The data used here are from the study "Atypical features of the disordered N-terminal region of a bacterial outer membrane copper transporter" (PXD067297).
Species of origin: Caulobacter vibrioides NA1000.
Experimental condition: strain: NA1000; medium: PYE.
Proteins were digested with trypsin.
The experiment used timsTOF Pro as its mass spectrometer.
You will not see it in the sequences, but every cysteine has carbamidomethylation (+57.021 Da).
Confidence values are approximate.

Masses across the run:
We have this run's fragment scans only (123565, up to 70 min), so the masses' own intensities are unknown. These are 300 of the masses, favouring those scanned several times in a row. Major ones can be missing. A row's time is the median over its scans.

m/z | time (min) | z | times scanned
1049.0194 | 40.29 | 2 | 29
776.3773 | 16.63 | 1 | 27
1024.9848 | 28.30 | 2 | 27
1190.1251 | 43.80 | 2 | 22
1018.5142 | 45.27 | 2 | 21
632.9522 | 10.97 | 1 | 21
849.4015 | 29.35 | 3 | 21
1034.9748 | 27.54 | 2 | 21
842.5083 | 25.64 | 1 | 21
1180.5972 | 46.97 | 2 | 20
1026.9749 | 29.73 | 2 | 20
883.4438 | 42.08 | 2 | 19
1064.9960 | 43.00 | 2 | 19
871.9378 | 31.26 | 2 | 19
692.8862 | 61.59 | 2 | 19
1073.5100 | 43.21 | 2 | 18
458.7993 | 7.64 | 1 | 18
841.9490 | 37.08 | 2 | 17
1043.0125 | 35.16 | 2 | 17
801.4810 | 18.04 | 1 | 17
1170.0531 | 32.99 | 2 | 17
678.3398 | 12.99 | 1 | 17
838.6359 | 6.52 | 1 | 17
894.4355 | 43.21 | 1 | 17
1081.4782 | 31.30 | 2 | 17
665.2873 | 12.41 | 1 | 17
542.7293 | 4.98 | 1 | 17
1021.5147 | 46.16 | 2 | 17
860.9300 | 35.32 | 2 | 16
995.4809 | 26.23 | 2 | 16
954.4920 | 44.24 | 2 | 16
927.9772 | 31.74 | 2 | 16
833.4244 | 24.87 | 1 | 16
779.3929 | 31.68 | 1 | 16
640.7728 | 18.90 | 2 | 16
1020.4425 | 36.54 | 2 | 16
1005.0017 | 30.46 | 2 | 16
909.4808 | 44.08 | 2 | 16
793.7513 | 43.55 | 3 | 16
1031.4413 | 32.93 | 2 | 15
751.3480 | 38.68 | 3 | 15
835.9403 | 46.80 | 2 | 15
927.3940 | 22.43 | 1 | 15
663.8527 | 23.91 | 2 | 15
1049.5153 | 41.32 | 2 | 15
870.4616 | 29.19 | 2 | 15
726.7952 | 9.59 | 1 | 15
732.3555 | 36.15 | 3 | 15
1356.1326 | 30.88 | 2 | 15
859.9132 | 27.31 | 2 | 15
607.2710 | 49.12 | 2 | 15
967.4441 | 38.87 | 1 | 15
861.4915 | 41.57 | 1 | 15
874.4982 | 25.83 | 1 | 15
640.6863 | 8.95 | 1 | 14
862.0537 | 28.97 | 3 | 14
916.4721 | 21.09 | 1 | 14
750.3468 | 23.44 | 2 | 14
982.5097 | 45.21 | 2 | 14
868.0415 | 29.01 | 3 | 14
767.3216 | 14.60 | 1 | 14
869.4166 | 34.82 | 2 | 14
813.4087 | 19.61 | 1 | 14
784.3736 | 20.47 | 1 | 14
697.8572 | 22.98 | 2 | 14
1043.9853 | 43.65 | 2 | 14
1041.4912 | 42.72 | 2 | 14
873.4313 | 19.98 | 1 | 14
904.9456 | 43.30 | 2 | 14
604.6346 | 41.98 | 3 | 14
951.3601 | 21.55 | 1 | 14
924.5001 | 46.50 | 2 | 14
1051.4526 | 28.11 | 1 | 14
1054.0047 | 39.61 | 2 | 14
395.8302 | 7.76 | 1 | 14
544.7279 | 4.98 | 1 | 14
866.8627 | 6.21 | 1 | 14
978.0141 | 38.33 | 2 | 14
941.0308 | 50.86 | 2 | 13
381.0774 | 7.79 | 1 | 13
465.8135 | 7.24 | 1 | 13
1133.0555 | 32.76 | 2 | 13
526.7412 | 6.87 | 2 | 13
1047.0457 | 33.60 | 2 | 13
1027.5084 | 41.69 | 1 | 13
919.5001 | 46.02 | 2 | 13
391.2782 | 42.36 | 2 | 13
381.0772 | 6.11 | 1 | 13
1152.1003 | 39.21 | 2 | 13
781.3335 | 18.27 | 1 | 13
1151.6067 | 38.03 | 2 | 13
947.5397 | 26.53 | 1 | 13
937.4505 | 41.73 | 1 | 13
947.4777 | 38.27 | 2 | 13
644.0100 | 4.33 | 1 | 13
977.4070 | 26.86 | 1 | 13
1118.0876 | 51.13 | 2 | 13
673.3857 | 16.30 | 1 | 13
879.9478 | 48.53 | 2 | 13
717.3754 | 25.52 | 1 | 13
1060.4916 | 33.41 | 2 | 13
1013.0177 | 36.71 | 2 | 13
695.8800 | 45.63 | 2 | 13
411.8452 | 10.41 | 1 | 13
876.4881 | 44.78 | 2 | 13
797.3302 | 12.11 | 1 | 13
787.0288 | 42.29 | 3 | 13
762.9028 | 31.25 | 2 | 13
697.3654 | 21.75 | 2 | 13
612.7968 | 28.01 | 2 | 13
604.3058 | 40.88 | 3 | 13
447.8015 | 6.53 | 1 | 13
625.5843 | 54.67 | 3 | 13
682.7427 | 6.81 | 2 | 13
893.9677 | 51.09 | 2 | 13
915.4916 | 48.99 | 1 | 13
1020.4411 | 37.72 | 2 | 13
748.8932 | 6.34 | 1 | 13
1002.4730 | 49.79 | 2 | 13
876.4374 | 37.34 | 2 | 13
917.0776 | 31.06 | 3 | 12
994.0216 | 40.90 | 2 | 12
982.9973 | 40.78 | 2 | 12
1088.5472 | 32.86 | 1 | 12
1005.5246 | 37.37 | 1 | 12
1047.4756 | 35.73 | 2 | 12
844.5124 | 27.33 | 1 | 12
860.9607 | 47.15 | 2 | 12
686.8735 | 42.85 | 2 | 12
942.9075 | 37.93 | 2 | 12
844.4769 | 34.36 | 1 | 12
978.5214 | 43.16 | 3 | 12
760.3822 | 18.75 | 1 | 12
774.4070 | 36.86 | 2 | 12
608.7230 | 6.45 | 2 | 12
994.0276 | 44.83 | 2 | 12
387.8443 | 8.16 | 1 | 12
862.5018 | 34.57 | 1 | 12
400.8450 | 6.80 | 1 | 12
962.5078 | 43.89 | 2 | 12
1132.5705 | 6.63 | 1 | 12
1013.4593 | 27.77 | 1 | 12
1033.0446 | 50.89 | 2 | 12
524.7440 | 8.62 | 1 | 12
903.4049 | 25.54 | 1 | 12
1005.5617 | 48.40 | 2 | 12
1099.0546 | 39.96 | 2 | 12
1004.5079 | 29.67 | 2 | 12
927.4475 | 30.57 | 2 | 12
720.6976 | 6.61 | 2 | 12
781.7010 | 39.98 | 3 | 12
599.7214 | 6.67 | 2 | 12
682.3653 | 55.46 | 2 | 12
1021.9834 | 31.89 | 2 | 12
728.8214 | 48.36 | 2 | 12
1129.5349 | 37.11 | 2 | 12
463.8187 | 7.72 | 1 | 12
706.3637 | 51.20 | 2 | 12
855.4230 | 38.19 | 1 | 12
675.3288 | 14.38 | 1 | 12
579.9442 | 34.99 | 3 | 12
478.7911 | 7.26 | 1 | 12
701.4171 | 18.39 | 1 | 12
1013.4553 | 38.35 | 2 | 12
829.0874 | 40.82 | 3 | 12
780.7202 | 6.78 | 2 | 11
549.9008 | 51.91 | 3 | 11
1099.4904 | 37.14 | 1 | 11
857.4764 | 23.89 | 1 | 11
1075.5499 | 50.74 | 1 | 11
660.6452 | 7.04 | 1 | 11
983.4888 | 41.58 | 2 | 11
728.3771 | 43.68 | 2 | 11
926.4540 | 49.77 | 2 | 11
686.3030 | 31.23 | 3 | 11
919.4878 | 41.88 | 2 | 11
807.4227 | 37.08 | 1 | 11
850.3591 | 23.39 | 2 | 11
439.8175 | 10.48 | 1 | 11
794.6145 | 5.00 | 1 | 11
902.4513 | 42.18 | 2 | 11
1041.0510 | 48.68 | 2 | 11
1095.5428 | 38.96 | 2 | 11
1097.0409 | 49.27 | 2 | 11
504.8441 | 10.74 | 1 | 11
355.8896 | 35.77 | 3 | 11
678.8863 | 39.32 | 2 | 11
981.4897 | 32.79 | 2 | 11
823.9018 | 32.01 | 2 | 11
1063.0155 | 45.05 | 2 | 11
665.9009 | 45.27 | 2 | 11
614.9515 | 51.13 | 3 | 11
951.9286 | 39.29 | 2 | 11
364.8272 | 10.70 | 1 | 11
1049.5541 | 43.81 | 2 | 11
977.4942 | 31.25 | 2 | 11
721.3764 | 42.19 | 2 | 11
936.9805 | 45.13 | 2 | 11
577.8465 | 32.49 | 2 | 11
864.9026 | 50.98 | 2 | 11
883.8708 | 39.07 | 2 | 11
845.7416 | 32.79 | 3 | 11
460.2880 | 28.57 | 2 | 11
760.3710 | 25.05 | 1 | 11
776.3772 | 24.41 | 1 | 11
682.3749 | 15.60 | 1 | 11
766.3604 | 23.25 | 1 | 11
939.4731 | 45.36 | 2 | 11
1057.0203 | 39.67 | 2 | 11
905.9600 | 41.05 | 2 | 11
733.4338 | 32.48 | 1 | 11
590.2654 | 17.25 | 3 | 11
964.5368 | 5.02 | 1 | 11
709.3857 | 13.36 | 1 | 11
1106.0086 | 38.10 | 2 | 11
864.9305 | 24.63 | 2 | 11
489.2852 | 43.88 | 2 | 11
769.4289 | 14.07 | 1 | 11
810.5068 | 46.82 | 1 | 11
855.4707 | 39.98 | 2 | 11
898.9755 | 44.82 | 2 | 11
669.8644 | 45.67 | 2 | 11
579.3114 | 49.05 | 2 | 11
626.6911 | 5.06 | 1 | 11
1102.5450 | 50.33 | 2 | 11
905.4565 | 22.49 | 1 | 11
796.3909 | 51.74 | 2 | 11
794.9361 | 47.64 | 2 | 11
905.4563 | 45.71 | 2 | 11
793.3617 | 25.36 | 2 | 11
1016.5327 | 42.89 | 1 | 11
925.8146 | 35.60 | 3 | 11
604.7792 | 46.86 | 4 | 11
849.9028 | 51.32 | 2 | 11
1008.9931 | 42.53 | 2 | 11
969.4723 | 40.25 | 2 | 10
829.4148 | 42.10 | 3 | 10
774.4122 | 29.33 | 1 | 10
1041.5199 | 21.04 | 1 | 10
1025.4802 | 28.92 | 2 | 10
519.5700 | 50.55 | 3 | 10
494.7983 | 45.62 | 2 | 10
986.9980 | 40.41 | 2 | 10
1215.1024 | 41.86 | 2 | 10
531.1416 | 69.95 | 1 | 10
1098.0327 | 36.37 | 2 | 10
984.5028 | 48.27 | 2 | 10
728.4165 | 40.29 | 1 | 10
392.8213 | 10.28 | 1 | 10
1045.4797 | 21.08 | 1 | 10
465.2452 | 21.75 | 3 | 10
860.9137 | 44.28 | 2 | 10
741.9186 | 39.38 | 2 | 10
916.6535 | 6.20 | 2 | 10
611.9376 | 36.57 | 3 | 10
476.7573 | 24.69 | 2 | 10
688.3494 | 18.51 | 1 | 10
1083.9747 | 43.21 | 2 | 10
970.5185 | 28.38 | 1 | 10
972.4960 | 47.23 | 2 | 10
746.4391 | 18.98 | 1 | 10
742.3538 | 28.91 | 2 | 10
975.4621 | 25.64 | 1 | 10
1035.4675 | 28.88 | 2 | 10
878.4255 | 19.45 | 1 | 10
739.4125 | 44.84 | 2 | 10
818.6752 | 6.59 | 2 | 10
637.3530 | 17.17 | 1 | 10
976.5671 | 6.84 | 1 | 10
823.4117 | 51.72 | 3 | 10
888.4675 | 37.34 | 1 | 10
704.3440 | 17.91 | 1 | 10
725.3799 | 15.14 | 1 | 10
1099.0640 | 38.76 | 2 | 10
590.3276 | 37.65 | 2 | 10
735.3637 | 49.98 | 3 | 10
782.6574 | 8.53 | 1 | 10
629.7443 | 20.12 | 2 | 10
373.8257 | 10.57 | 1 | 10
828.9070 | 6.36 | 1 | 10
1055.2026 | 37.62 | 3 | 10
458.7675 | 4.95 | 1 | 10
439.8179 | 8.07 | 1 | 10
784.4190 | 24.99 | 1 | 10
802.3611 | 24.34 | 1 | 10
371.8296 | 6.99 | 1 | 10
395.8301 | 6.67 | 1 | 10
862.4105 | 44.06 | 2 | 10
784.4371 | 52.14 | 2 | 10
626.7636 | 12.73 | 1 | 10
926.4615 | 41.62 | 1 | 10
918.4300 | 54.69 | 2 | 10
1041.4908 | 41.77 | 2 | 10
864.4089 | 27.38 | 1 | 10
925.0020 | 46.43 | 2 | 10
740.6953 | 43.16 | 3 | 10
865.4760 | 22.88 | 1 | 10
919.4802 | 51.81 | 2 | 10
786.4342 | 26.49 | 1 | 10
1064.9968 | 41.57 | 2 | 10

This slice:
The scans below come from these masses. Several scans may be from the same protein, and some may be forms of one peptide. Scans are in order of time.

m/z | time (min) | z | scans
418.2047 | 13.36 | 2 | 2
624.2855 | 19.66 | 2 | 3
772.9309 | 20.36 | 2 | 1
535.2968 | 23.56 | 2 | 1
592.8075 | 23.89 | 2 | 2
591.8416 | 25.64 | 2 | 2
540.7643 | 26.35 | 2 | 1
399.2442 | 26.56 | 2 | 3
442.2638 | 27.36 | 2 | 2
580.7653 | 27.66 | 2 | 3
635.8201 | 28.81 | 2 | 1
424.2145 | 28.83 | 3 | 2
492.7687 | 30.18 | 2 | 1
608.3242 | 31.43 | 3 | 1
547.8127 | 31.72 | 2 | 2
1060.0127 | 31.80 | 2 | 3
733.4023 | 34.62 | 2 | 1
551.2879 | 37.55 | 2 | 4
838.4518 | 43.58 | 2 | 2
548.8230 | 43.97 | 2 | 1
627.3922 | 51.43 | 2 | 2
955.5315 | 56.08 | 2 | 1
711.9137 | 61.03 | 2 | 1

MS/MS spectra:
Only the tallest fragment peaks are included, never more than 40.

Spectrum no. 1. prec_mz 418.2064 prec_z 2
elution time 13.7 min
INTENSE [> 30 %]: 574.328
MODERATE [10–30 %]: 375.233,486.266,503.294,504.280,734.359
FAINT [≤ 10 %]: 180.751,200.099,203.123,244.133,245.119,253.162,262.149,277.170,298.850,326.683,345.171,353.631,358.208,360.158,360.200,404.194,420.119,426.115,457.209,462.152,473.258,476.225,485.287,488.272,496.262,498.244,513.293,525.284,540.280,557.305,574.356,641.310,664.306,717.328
What each peak is: {"y2": 262.15, "y3": 375.23, "y4": 503.29, "y5": 574.33, "y6": 734.36, "y3-NH3": 358.21, "y4-NH3": 486.27, "y5-NH3": 557.31, "y6-NH3": 717.33}
Call: TCAQISR 0.99
Protein: Fructose-1,6-bisphosphatase class 1 (fbp, Q9A8G9)

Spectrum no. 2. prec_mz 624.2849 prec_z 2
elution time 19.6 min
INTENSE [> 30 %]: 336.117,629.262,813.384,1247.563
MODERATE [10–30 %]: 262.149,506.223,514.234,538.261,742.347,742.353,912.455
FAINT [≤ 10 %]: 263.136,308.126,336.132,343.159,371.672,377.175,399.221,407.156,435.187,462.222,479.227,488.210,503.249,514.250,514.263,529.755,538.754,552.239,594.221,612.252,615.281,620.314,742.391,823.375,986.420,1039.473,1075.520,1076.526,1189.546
What each peak is: {"y2": 262.15, "y3": 377.18, "y4": 514.23, "y5": 629.26, "y6": 742.35, "y6 2+": 371.67, "y7": 813.38, "y8": 912.46, "y9": 1075.52, "y9 2+": 538.26, "b3": 336.12, "b4": 435.19, "b5": 506.22, "b9": 986.42, "b5-H2O": 488.21, "a3": 308.13, "precursor-H2O 2+": 615.28, "precursor": 1247.56, "int YV": 263.14, "int VALD": 399.22, "y9 M+1": 1076.53}
Call: GDYVALDHDSR 0.99
Protein: Glutamine--fructose-6-phosphate aminotransferase [isomerizing] (glmS, Q9ABV2)

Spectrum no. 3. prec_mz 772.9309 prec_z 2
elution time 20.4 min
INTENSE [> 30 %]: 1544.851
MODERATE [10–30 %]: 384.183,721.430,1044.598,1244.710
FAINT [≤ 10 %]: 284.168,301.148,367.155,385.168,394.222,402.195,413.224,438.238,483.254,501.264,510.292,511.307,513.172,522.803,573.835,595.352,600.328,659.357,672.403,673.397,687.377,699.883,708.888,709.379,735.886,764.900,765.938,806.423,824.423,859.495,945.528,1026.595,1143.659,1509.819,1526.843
What each peak is: {"y2": 284.17, "y4": 511.31, "y6": 721.43, "y8": 945.53, "y9": 1044.60, "y9 2+": 522.80, "y10": 1143.66, "y11": 1244.71, "y12 2+": 672.40, "b3": 301.15, "b4": 402.20, "b5": 501.26, "b6": 600.33, "b7": 687.38, "b8": 824.42, "b13 2+": 699.88, "y9-H2O": 1026.60, "b4-H2O": 384.18, "b4-NH3": 385.17, "b5-H2O": 483.25, "b8-H2O": 806.42, "precursor": 1544.85}
Call: SNVTVVSHPLVQHK 0.99
Protein: Uracil phosphoribosyltransferase (upp, B8GYP3)

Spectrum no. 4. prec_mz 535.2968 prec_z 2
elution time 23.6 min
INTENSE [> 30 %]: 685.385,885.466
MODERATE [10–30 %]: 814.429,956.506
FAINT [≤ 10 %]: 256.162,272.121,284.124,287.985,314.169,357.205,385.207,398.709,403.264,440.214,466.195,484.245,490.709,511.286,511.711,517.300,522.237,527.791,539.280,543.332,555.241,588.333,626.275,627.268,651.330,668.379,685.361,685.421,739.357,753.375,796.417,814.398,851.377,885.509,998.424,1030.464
What each peak is: {"y5": 517.30, "y6": 588.33, "y7": 685.39, "y8": 814.43, "y9": 885.47, "y10": 956.51, "b3": 256.16, "b4": 385.21, "b8": 739.36, "y8-H2O": 796.42, "y8-H2O 2+": 398.71, "int AAE": 272.12, "int PAD": 284.12, "int PADAAL": 539.28}
Call: LAAEPADAALK 0.99
Protein: Fructose-1,6-bisphosphatase class 1 (fbp, Q9A8G9)

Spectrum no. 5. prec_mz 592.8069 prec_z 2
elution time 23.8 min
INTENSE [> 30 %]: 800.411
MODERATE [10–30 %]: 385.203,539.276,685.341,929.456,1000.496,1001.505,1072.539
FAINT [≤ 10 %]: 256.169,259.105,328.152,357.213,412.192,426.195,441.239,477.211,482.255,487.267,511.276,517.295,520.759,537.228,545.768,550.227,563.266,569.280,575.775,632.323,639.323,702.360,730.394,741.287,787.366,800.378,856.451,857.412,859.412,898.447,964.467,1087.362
Compared with scan 4, this peptide measures about 115.02 Da heavier. The peaks in common include that scan's b3 and b4. Shifted by that mass: scan 4's y5 to 632.32 (y6 here), y7 to 800.41 (y8 here), y8 to 929.46 (y9 here), y9 to 1000.50 (y10 here).
What each peak is: {"y5": 517.30, "y6": 632.32, "y8": 800.41, "y9": 929.46, "y10": 1000.50, "b3": 256.17, "b4": 385.20, "b5": 482.26, "y3-H2O": 357.21, "y7-H2O": 685.34, "int PADAA": 426.20, "int PADAAL": 539.28, "y10 M+1": 1001.51}
Call: LAAEPADAALKD 0.99
Protein: Fructose-1,6-bisphosphatase class 1 (fbp, Q9A8G9)

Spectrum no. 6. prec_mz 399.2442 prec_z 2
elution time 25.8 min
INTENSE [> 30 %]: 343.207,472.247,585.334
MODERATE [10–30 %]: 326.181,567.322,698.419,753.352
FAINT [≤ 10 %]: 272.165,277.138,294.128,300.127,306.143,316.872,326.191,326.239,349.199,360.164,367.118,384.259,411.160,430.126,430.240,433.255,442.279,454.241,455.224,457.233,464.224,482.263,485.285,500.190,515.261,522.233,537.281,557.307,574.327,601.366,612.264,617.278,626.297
What each peak is: {"y2": 272.17, "y3": 343.21, "y4": 472.25, "y5": 585.33, "y6": 698.42, "b3": 326.24, "y3-NH3": 326.18, "y4-H2O": 454.24, "y4-NH3": 455.22, "y5-H2O": 567.32}
Call: VLLEAPR 0.85; else something else 0.15
Protein: Glutamine--fructose-6-phosphate aminotransferase [isomerizing] (glmS, Q9ABV2)

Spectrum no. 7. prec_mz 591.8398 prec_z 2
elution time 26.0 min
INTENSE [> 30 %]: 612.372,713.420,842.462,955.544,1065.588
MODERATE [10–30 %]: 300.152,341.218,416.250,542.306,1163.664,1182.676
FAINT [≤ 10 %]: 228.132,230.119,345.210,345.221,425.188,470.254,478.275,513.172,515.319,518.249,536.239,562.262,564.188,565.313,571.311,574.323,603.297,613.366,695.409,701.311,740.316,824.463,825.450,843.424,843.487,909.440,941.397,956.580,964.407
What each peak is: {"y3": 345.21, "y4": 416.25, "y5": 515.32, "y6": 612.37, "y7": 713.42, "y8": 842.46, "y9": 955.54, "y9 2+": 478.28, "y10 2+": 542.31, "b2": 228.13, "b3": 341.22, "b4": 470.25, "b5": 571.31, "y7-H2O": 695.41, "y8-H2O": 824.46, "y10-H2O": 1065.59, "precursor": 1182.68}
Call: VQIETPVAPTK 0.99
Protein: Uracil phosphoribosyltransferase (upp, B8GYP3)

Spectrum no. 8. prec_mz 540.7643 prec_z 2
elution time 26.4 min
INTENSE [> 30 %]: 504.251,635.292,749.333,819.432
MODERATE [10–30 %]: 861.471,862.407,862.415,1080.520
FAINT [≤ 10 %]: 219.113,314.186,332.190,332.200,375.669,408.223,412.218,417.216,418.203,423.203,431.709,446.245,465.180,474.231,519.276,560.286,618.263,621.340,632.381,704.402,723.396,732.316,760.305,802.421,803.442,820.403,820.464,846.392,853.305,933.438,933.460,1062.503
What each peak is: {"y3": 417.22, "y4": 504.25, "y5": 635.29, "y6": 749.33, "y7": 862.42, "y7 2+": 431.71, "y8": 933.46, "b2": 219.11, "b3": 332.20, "b4": 446.25, "y5-NH3": 618.26, "y6-NH3": 732.32, "y7-NH3 2+": 423.20, "b3-H2O": 314.19, "precursor": 1080.52}
Call: FAINMSNQR 0.99
Protein: Fructose-1,6-bisphosphatase class 1 (fbp, Q9A8G9)

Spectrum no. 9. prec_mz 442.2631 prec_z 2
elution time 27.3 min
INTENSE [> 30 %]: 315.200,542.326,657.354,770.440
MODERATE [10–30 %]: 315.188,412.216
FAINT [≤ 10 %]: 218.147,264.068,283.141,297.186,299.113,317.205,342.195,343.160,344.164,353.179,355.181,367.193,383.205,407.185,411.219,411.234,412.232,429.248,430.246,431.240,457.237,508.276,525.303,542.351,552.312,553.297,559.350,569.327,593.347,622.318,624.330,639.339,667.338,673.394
What each peak is: {"y2": 218.15, "y3": 315.20, "y4": 429.25, "y5": 542.33, "y6": 657.35, "y7": 770.44, "b5": 569.33, "y4-H2O": 411.23, "y4-NH3": 412.22, "y5-NH3": 525.30, "y6-H2O": 639.34, "b5-NH3": 552.31, "int NPA": 283.14, "int DIN": 343.16}
Call: ILDINPAK 0.99
Protein: Fructose-1,6-bisphosphatase class 1 (fbp, Q9A8G9)

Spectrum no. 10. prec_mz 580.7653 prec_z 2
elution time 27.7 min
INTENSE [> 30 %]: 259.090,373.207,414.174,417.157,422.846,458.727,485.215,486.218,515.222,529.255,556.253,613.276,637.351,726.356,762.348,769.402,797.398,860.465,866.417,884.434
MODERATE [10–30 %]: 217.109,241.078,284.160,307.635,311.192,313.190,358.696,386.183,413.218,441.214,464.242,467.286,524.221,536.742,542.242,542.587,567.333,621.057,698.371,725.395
What each peak is: {"b5": 485.22, "b6": 556.25, "b7": 613.28, "b8": 726.36, "b9": 797.40, "b10": 884.43, "y2-H2O": 259.09, "y4-H2O": 417.16, "b10-H2O": 866.42, "a9": 769.40}
Call: ACGPVAGLASEE 0.99
Protein: Fructose-1,6-bisphosphatase class 1 (fbp, Q9A8G9)

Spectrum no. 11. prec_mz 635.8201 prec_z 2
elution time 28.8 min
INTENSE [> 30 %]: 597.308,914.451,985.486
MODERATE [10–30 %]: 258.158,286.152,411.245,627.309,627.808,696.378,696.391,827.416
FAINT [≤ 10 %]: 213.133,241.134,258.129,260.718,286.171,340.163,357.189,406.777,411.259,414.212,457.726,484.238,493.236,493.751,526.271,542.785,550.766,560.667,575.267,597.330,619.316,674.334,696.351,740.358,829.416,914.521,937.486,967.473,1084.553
What each peak is: {"y3": 411.25, "y4": 526.27, "y5": 597.31, "y6": 696.38, "y7": 827.42, "y7 2+": 414.21, "y8": 914.45, "y8 2+": 457.73, "y9": 985.49, "y10": 1084.55, "y10 2+": 542.79, "b2": 286.15, "b3": 357.19, "b5": 575.27, "b6": 674.33, "y9-H2O": 967.47, "y9-H2O 2+": 484.24, "a2": 258.16, "precursor-NH3 2+": 627.31, "precursor-NH3 2+ M+1": 627.81}
Call: WVASMVADVHR 0.99
Protein: Fructose-1,6-bisphosphatase class 1 (fbp, Q9A8G9)

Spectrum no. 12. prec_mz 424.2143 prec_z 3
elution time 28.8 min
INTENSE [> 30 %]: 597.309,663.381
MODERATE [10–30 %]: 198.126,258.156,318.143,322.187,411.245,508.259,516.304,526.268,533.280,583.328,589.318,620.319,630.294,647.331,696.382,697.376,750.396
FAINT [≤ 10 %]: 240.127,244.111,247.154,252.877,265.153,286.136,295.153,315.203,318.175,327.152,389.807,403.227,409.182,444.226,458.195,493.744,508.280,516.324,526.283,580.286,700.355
Same neutral mass as scan 11, at another charge and at about the same time. Recurring here: scan 11's y3, y4, y5 and y6.
What each peak is: {"y3": 411.25, "y4": 526.27, "y5": 597.31, "y6": 696.38, "b4": 444.23, "y2-NH3": 295.15, "y4-H2O": 508.26, "y5-NH3": 580.29, "a2": 258.16}
Call: WVASMVADVHR 0.99
Protein: Fructose-1,6-bisphosphatase class 1 (fbp, Q9A8G9)

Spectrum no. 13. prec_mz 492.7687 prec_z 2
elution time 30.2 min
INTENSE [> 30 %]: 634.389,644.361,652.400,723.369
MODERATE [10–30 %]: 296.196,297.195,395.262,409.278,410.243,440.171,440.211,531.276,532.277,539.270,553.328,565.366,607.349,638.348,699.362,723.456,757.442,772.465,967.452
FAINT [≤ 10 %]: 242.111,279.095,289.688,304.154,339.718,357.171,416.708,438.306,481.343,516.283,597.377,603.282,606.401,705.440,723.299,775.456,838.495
What each peak is: {"b3": 296.20, "b4": 395.26, "b6": 565.37, "b7": 652.40, "b7-H2O": 634.39, "b8-H2O": 705.44, "int PVVL": 409.28}
Call: VPVVLGSANE 0.55; else something else 0.45
Protein: Fructose-1,6-bisphosphatase class 1 (fbp, Q9A8G9), if the peptide is right

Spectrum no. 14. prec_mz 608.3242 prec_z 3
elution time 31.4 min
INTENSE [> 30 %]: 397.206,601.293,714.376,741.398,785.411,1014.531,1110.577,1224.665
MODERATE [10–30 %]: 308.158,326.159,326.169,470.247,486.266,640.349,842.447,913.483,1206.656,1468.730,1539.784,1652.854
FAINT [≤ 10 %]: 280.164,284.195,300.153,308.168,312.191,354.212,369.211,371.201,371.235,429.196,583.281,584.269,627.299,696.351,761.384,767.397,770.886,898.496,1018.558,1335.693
What each peak is: {"y4": 470.25, "y6": 640.35, "y7": 741.40, "y7 2+": 371.20, "y8": 842.45, "y9": 913.48, "y10": 1014.53, "y12": 1224.67, "y14": 1468.73, "y15": 1539.78, "y16": 1652.85, "b3": 284.20, "b7": 696.35, "y11-NH3": 1110.58, "y12-H2O": 1206.66, "y15-H2O 2+": 761.38, "b14-H2O": 1335.69, "int LAD": 300.15, "int IGH": 308.17, "int PLT": 312.19, "int LADE": 429.20}
Call: AVLADEPLTATTGIGHTR 0.99
Protein: Glutamine--fructose-6-phosphate aminotransferase [isomerizing] (glmS, Q9ABV2)

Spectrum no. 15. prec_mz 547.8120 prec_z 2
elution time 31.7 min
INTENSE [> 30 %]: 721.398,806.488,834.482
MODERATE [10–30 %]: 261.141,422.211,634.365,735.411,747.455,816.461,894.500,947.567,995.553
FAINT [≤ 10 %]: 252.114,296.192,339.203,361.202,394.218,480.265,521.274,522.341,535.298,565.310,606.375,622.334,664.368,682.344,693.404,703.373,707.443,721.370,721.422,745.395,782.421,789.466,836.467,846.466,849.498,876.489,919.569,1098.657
What each peak is: {"y2": 261.14, "y6": 682.34, "y8": 894.50, "y9": 995.55, "b6": 664.37, "b7": 721.40, "b7 2+": 361.20, "b8": 834.48, "b9": 947.57, "y8-H2O": 876.49, "b3-H2O": 296.19, "b8-H2O": 816.46, "a7": 693.40, "a8": 806.49, "a9": 919.57, "int HNGI": 422.21}
Call: VTLVHNGIIE 0.99
Protein: Glutamine--fructose-6-phosphate aminotransferase [isomerizing] (glmS, Q9ABV2)

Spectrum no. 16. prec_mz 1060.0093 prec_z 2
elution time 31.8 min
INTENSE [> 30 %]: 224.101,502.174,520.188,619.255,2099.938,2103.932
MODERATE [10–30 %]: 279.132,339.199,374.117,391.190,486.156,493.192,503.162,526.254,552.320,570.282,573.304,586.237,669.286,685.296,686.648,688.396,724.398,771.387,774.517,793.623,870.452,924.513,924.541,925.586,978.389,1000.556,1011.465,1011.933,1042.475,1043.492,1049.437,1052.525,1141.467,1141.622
What each peak is: {"y4": 520.19, "y5": 619.26, "y9": 978.39, "y10": 1049.44, "b14": 1141.62, "y3-H2O": 374.12, "y4-H2O": 502.17, "y4-NH3": 503.16, "b4-H2O": 339.20, "b9-H2O": 724.40, "b11-H2O": 924.51}
Call: VVASGALSGSLGAAGSTNVQDEE 0.60; else something else 0.40
Protein: Fructose-1,6-bisphosphatase class 1 (fbp, Q9A8G9), if the peptide is right

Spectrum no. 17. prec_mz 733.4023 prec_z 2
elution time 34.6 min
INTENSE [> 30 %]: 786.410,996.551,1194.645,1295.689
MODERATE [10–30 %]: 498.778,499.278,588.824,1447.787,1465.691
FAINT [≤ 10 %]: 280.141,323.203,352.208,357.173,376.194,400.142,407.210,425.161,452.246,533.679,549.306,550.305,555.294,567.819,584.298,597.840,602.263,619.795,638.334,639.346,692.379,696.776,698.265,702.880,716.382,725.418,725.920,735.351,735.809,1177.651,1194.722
What each peak is: {"y3": 376.19, "y7": 786.41, "y9": 996.55, "y9 2+": 498.78, "y10 2+": 549.31, "y11": 1194.65, "y12": 1295.69, "b12": 1177.65, "y11-H2O 2+": 588.82, "y12-H2O 2+": 639.35, "b5-H2O": 452.25}
Call: GLTPTPLPAEISNR 0.99
Protein: SURF1-like protein (surF1, A0A0H3CD96)

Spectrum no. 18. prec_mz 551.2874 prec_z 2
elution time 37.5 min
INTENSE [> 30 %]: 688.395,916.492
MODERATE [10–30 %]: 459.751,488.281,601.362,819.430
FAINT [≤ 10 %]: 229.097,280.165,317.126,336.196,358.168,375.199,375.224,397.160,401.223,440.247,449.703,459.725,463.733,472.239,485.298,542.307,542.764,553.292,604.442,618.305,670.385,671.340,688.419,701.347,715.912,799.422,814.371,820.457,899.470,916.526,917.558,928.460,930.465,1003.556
What each peak is: {"y3": 375.20, "y4": 488.28, "y5": 601.36, "y6": 688.40, "y7": 819.43, "y8": 916.49, "y3-NH3": 358.17, "y6-H2O": 670.39, "y6-NH3 2+": 336.20, "y7-H2O 2+": 401.22, "y8-NH3": 899.47, "b4-NH3": 397.16}
Call: ANPMSLLAER 0.99
Protein: Fructose-1,6-bisphosphatase class 1 (fbp, Q9A8G9)

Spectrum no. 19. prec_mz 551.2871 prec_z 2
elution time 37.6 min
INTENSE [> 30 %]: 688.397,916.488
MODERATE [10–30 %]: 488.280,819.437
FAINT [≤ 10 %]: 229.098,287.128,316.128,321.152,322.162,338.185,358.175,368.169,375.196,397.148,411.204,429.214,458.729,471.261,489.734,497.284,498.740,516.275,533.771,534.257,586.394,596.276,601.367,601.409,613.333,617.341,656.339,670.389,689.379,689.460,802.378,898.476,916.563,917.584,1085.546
Same precursor as scan 18 and at about the same time. Shared peaks include that scan's y3, y4, y5, y6, y7 and y8.
What each peak is: {"y3": 375.20, "y4": 488.28, "y5": 601.37, "y6": 688.40, "y7": 819.44, "y8": 916.49, "y3-NH3": 358.18, "y6-H2O": 670.39, "y8-H2O": 898.48, "b4-NH3": 397.15, "int PM": 229.10, "int PMSL": 429.21, "int PMSLLA": 613.33}
Call: ANPMSLLAER 0.99
Protein: Fructose-1,6-bisphosphatase class 1 (fbp, Q9A8G9)

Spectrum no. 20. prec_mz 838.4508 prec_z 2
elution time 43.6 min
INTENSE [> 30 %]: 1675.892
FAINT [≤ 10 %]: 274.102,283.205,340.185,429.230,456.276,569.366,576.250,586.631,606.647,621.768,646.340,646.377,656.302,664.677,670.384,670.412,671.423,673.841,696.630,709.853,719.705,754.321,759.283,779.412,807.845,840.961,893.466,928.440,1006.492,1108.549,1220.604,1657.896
What each peak is: {"y6": 646.38, "y9": 1006.49, "y11": 1220.60, "b4": 456.28, "b5": 569.37, "b6": 670.41, "y4-NH3": 429.23, "b3-NH3": 340.19, "precursor": 1675.89}
Call: KLDVITNDMLSDALK 0.90
Protein: Fructose-1,6-bisphosphatase class 1 (fbp, Q9A8G9)

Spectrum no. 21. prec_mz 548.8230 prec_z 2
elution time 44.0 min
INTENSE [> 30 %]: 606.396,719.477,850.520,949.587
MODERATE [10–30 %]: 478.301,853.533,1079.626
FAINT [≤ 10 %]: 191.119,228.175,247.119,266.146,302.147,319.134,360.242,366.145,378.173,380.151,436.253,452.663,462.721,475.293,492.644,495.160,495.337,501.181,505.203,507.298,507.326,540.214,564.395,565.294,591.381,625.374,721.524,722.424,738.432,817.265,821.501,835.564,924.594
What each peak is: {"y3": 378.17, "b5": 507.33, "b6": 606.40, "b7": 719.48, "b7 2+": 360.24, "b8": 850.52, "b9": 949.59, "b9 2+": 475.29, "int PAP": 266.15, "int PAPLV": 478.30, "int PAPLVL": 591.38}
Call: KPAPLVLMVE 0.98
Protein: SURF1-like protein (surF1, A0A0H3CD96)

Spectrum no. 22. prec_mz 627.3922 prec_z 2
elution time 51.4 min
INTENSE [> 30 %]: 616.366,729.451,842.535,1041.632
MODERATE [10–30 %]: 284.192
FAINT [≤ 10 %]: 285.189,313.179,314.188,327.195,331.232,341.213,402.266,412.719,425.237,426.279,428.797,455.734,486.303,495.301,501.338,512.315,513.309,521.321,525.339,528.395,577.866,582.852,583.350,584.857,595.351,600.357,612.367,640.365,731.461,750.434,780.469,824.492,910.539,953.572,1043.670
What each peak is: {"y3": 331.23, "y4": 402.27, "y5": 501.34, "y6": 616.37, "y7": 729.45, "y8": 842.54, "y10": 1041.63, "y10 2+": 521.32, "y11 2+": 577.87, "b3": 284.19, "b5": 525.34, "y9-NH3": 953.57, "y10-H2O 2+": 512.32}
Call: VIAQLIDVALAK 0.99
Protein: Glutamine--fructose-6-phosphate aminotransferase [isomerizing] (glmS, Q9ABV2)

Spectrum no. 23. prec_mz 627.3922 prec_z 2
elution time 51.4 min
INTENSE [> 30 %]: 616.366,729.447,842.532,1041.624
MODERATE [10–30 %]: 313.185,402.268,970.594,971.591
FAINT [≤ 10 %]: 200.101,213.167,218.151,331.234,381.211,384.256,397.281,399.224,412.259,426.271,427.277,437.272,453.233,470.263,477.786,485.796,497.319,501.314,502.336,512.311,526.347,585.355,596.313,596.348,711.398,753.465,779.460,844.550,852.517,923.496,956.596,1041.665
The same precursor as scan 22 and at about the same time. Shared peaks include that scan's y3, y4, y6, y7, y8 and y10.
What each peak is: {"y2": 218.15, "y3": 331.23, "y4": 402.27, "y6": 616.37, "y7": 729.45, "y8": 842.53, "y9": 970.59, "y9 2+": 485.80, "y10": 1041.62, "b4": 412.26, "b7": 753.47, "b8": 852.52, "y10-H2O 2+": 512.31, "int AQ": 200.10, "int IAQ": 313.19, "int IDVA": 399.22, "int IAQL": 426.27, "int QLID": 470.26}
Call: VIAQLIDVALAK 0.99
Protein: Glutamine--fructose-6-phosphate aminotransferase [isomerizing] (glmS, Q9ABV2)

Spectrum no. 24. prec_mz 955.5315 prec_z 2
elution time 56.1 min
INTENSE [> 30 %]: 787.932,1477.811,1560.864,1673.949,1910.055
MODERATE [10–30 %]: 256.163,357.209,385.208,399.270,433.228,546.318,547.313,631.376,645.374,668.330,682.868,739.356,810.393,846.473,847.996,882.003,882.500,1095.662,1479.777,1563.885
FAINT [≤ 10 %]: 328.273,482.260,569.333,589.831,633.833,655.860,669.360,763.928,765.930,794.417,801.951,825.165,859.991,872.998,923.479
Compared with scan 5, the neutral mass is about 725.45 Da heavier. Recurring here: scan 5's b3, b4 and b5.
What each peak is: {"y4": 433.23, "y5": 546.32, "y6": 645.37, "b3": 256.16, "b4": 385.21, "b5": 482.26, "b7": 668.33, "b8": 739.36, "b9": 810.39, "b10": 923.48, "b14 2+": 682.87, "b15": 1477.81, "b17 2+": 846.47, "b18 2+": 882.00, "b16-H2O": 1560.86, "b17-H2O": 1673.95, "b18-H2O 2+": 873.00, "a4": 357.21, "b18 2+ M+1": 882.50}
Call: LAAEPADAALKDVVLTIAE 0.99
Protein: Fructose-1,6-bisphosphatase class 1 (fbp, Q9A8G9)

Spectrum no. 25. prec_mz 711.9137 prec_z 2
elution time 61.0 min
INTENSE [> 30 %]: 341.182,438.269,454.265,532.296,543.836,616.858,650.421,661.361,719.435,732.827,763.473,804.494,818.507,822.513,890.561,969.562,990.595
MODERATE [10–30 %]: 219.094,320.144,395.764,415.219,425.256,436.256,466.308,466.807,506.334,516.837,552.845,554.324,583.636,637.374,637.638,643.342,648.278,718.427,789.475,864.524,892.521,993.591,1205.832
What each peak is: {"y2": 219.09, "y3": 320.14, "y5": 532.30, "y9": 969.56, "b4": 341.18, "b5": 454.27, "b8": 763.47, "b10": 990.60, "y4-H2O": 415.22, "b5-H2O": 436.26, "int PLVQ": 438.27, "int PLVQVL": 650.42}
Call: TAPALPLVQVLTAE 0.99
Protein: SURF1-like protein (surF1, A0A0H3CD96)

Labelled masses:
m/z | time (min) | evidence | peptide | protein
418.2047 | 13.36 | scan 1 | TCAQISR | fbp
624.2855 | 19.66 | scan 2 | GDYVALDHDSR | glmS
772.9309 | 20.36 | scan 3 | SNVTVVSHPLVQHK | upp
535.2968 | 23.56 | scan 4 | LAAEPADAALK | fbp
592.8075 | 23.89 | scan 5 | LAAEPADAALKD | fbp
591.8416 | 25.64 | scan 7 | VQIETPVAPTK | upp
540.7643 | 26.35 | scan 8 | FAINMSNQR | fbp
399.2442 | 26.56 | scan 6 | VLLEAPR | glmS
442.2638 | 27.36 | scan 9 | ILDINPAK | fbp
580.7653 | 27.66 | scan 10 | ACGPVAGLASEE | fbp
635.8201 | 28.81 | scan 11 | WVASMVADVHR | fbp
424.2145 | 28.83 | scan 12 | WVASMVADVHR | fbp
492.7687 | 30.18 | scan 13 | VPVVLGSANE (uncertain) | fbp, if the peptide is right
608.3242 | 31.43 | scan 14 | AVLADEPLTATTGIGHTR | glmS
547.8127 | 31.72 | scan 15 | VTLVHNGIIE | glmS
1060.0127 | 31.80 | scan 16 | VVASGALSGSLGAAGSTNVQDEE (uncertain) | fbp, if the peptide is right
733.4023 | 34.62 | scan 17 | GLTPTPLPAEISNR | surF1
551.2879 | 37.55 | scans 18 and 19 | ANPMSLLAER | fbp
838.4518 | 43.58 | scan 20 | KLDVITNDMLSDALK | fbp
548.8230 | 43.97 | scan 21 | KPAPLVLMVE | surF1
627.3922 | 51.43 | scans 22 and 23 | VIAQLIDVALAK | glmS
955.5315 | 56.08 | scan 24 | LAAEPADAALKDVVLTIAE | fbp
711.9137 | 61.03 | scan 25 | TAPALPLVQVLTAE | surF1

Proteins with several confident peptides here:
- Scans 1, 4, 5, 8, 9, 10, 11, 12, 18, 19, 20 and 24: 10 peptides of Fructose-1,6-bisphosphatase class 1 (fbp, Q9A8G9). These scans cover residues 22-47, 73-99, 207-215, 244-254, 283-292 and 304-311 of its 336 residues. Scans 13 and 16 may belong here too.
- Scans 2, 6, 14, 15, 22 and 23: 5 peptides of Glutamine--fructose-6-phosphate aminotransferase [isomerizing] (glmS, Q9ABV2). These scans cover residues 56-73, 93-102, 126-137, 209-219 and 433-439 of its 606 residues.
- Scans 3 and 7: 2 peptides of Uracil phosphoribosyltransferase (upp, B8GYP3). These scans cover residues 2-15 and 53-63 of its 209 residues.
- Scans 17, 21 and 25: 3 peptides of SURF1-like protein (surF1, A0A0H3CD96). These scans cover residues 52-65, 169-178 and 186-199 of its 228 residues.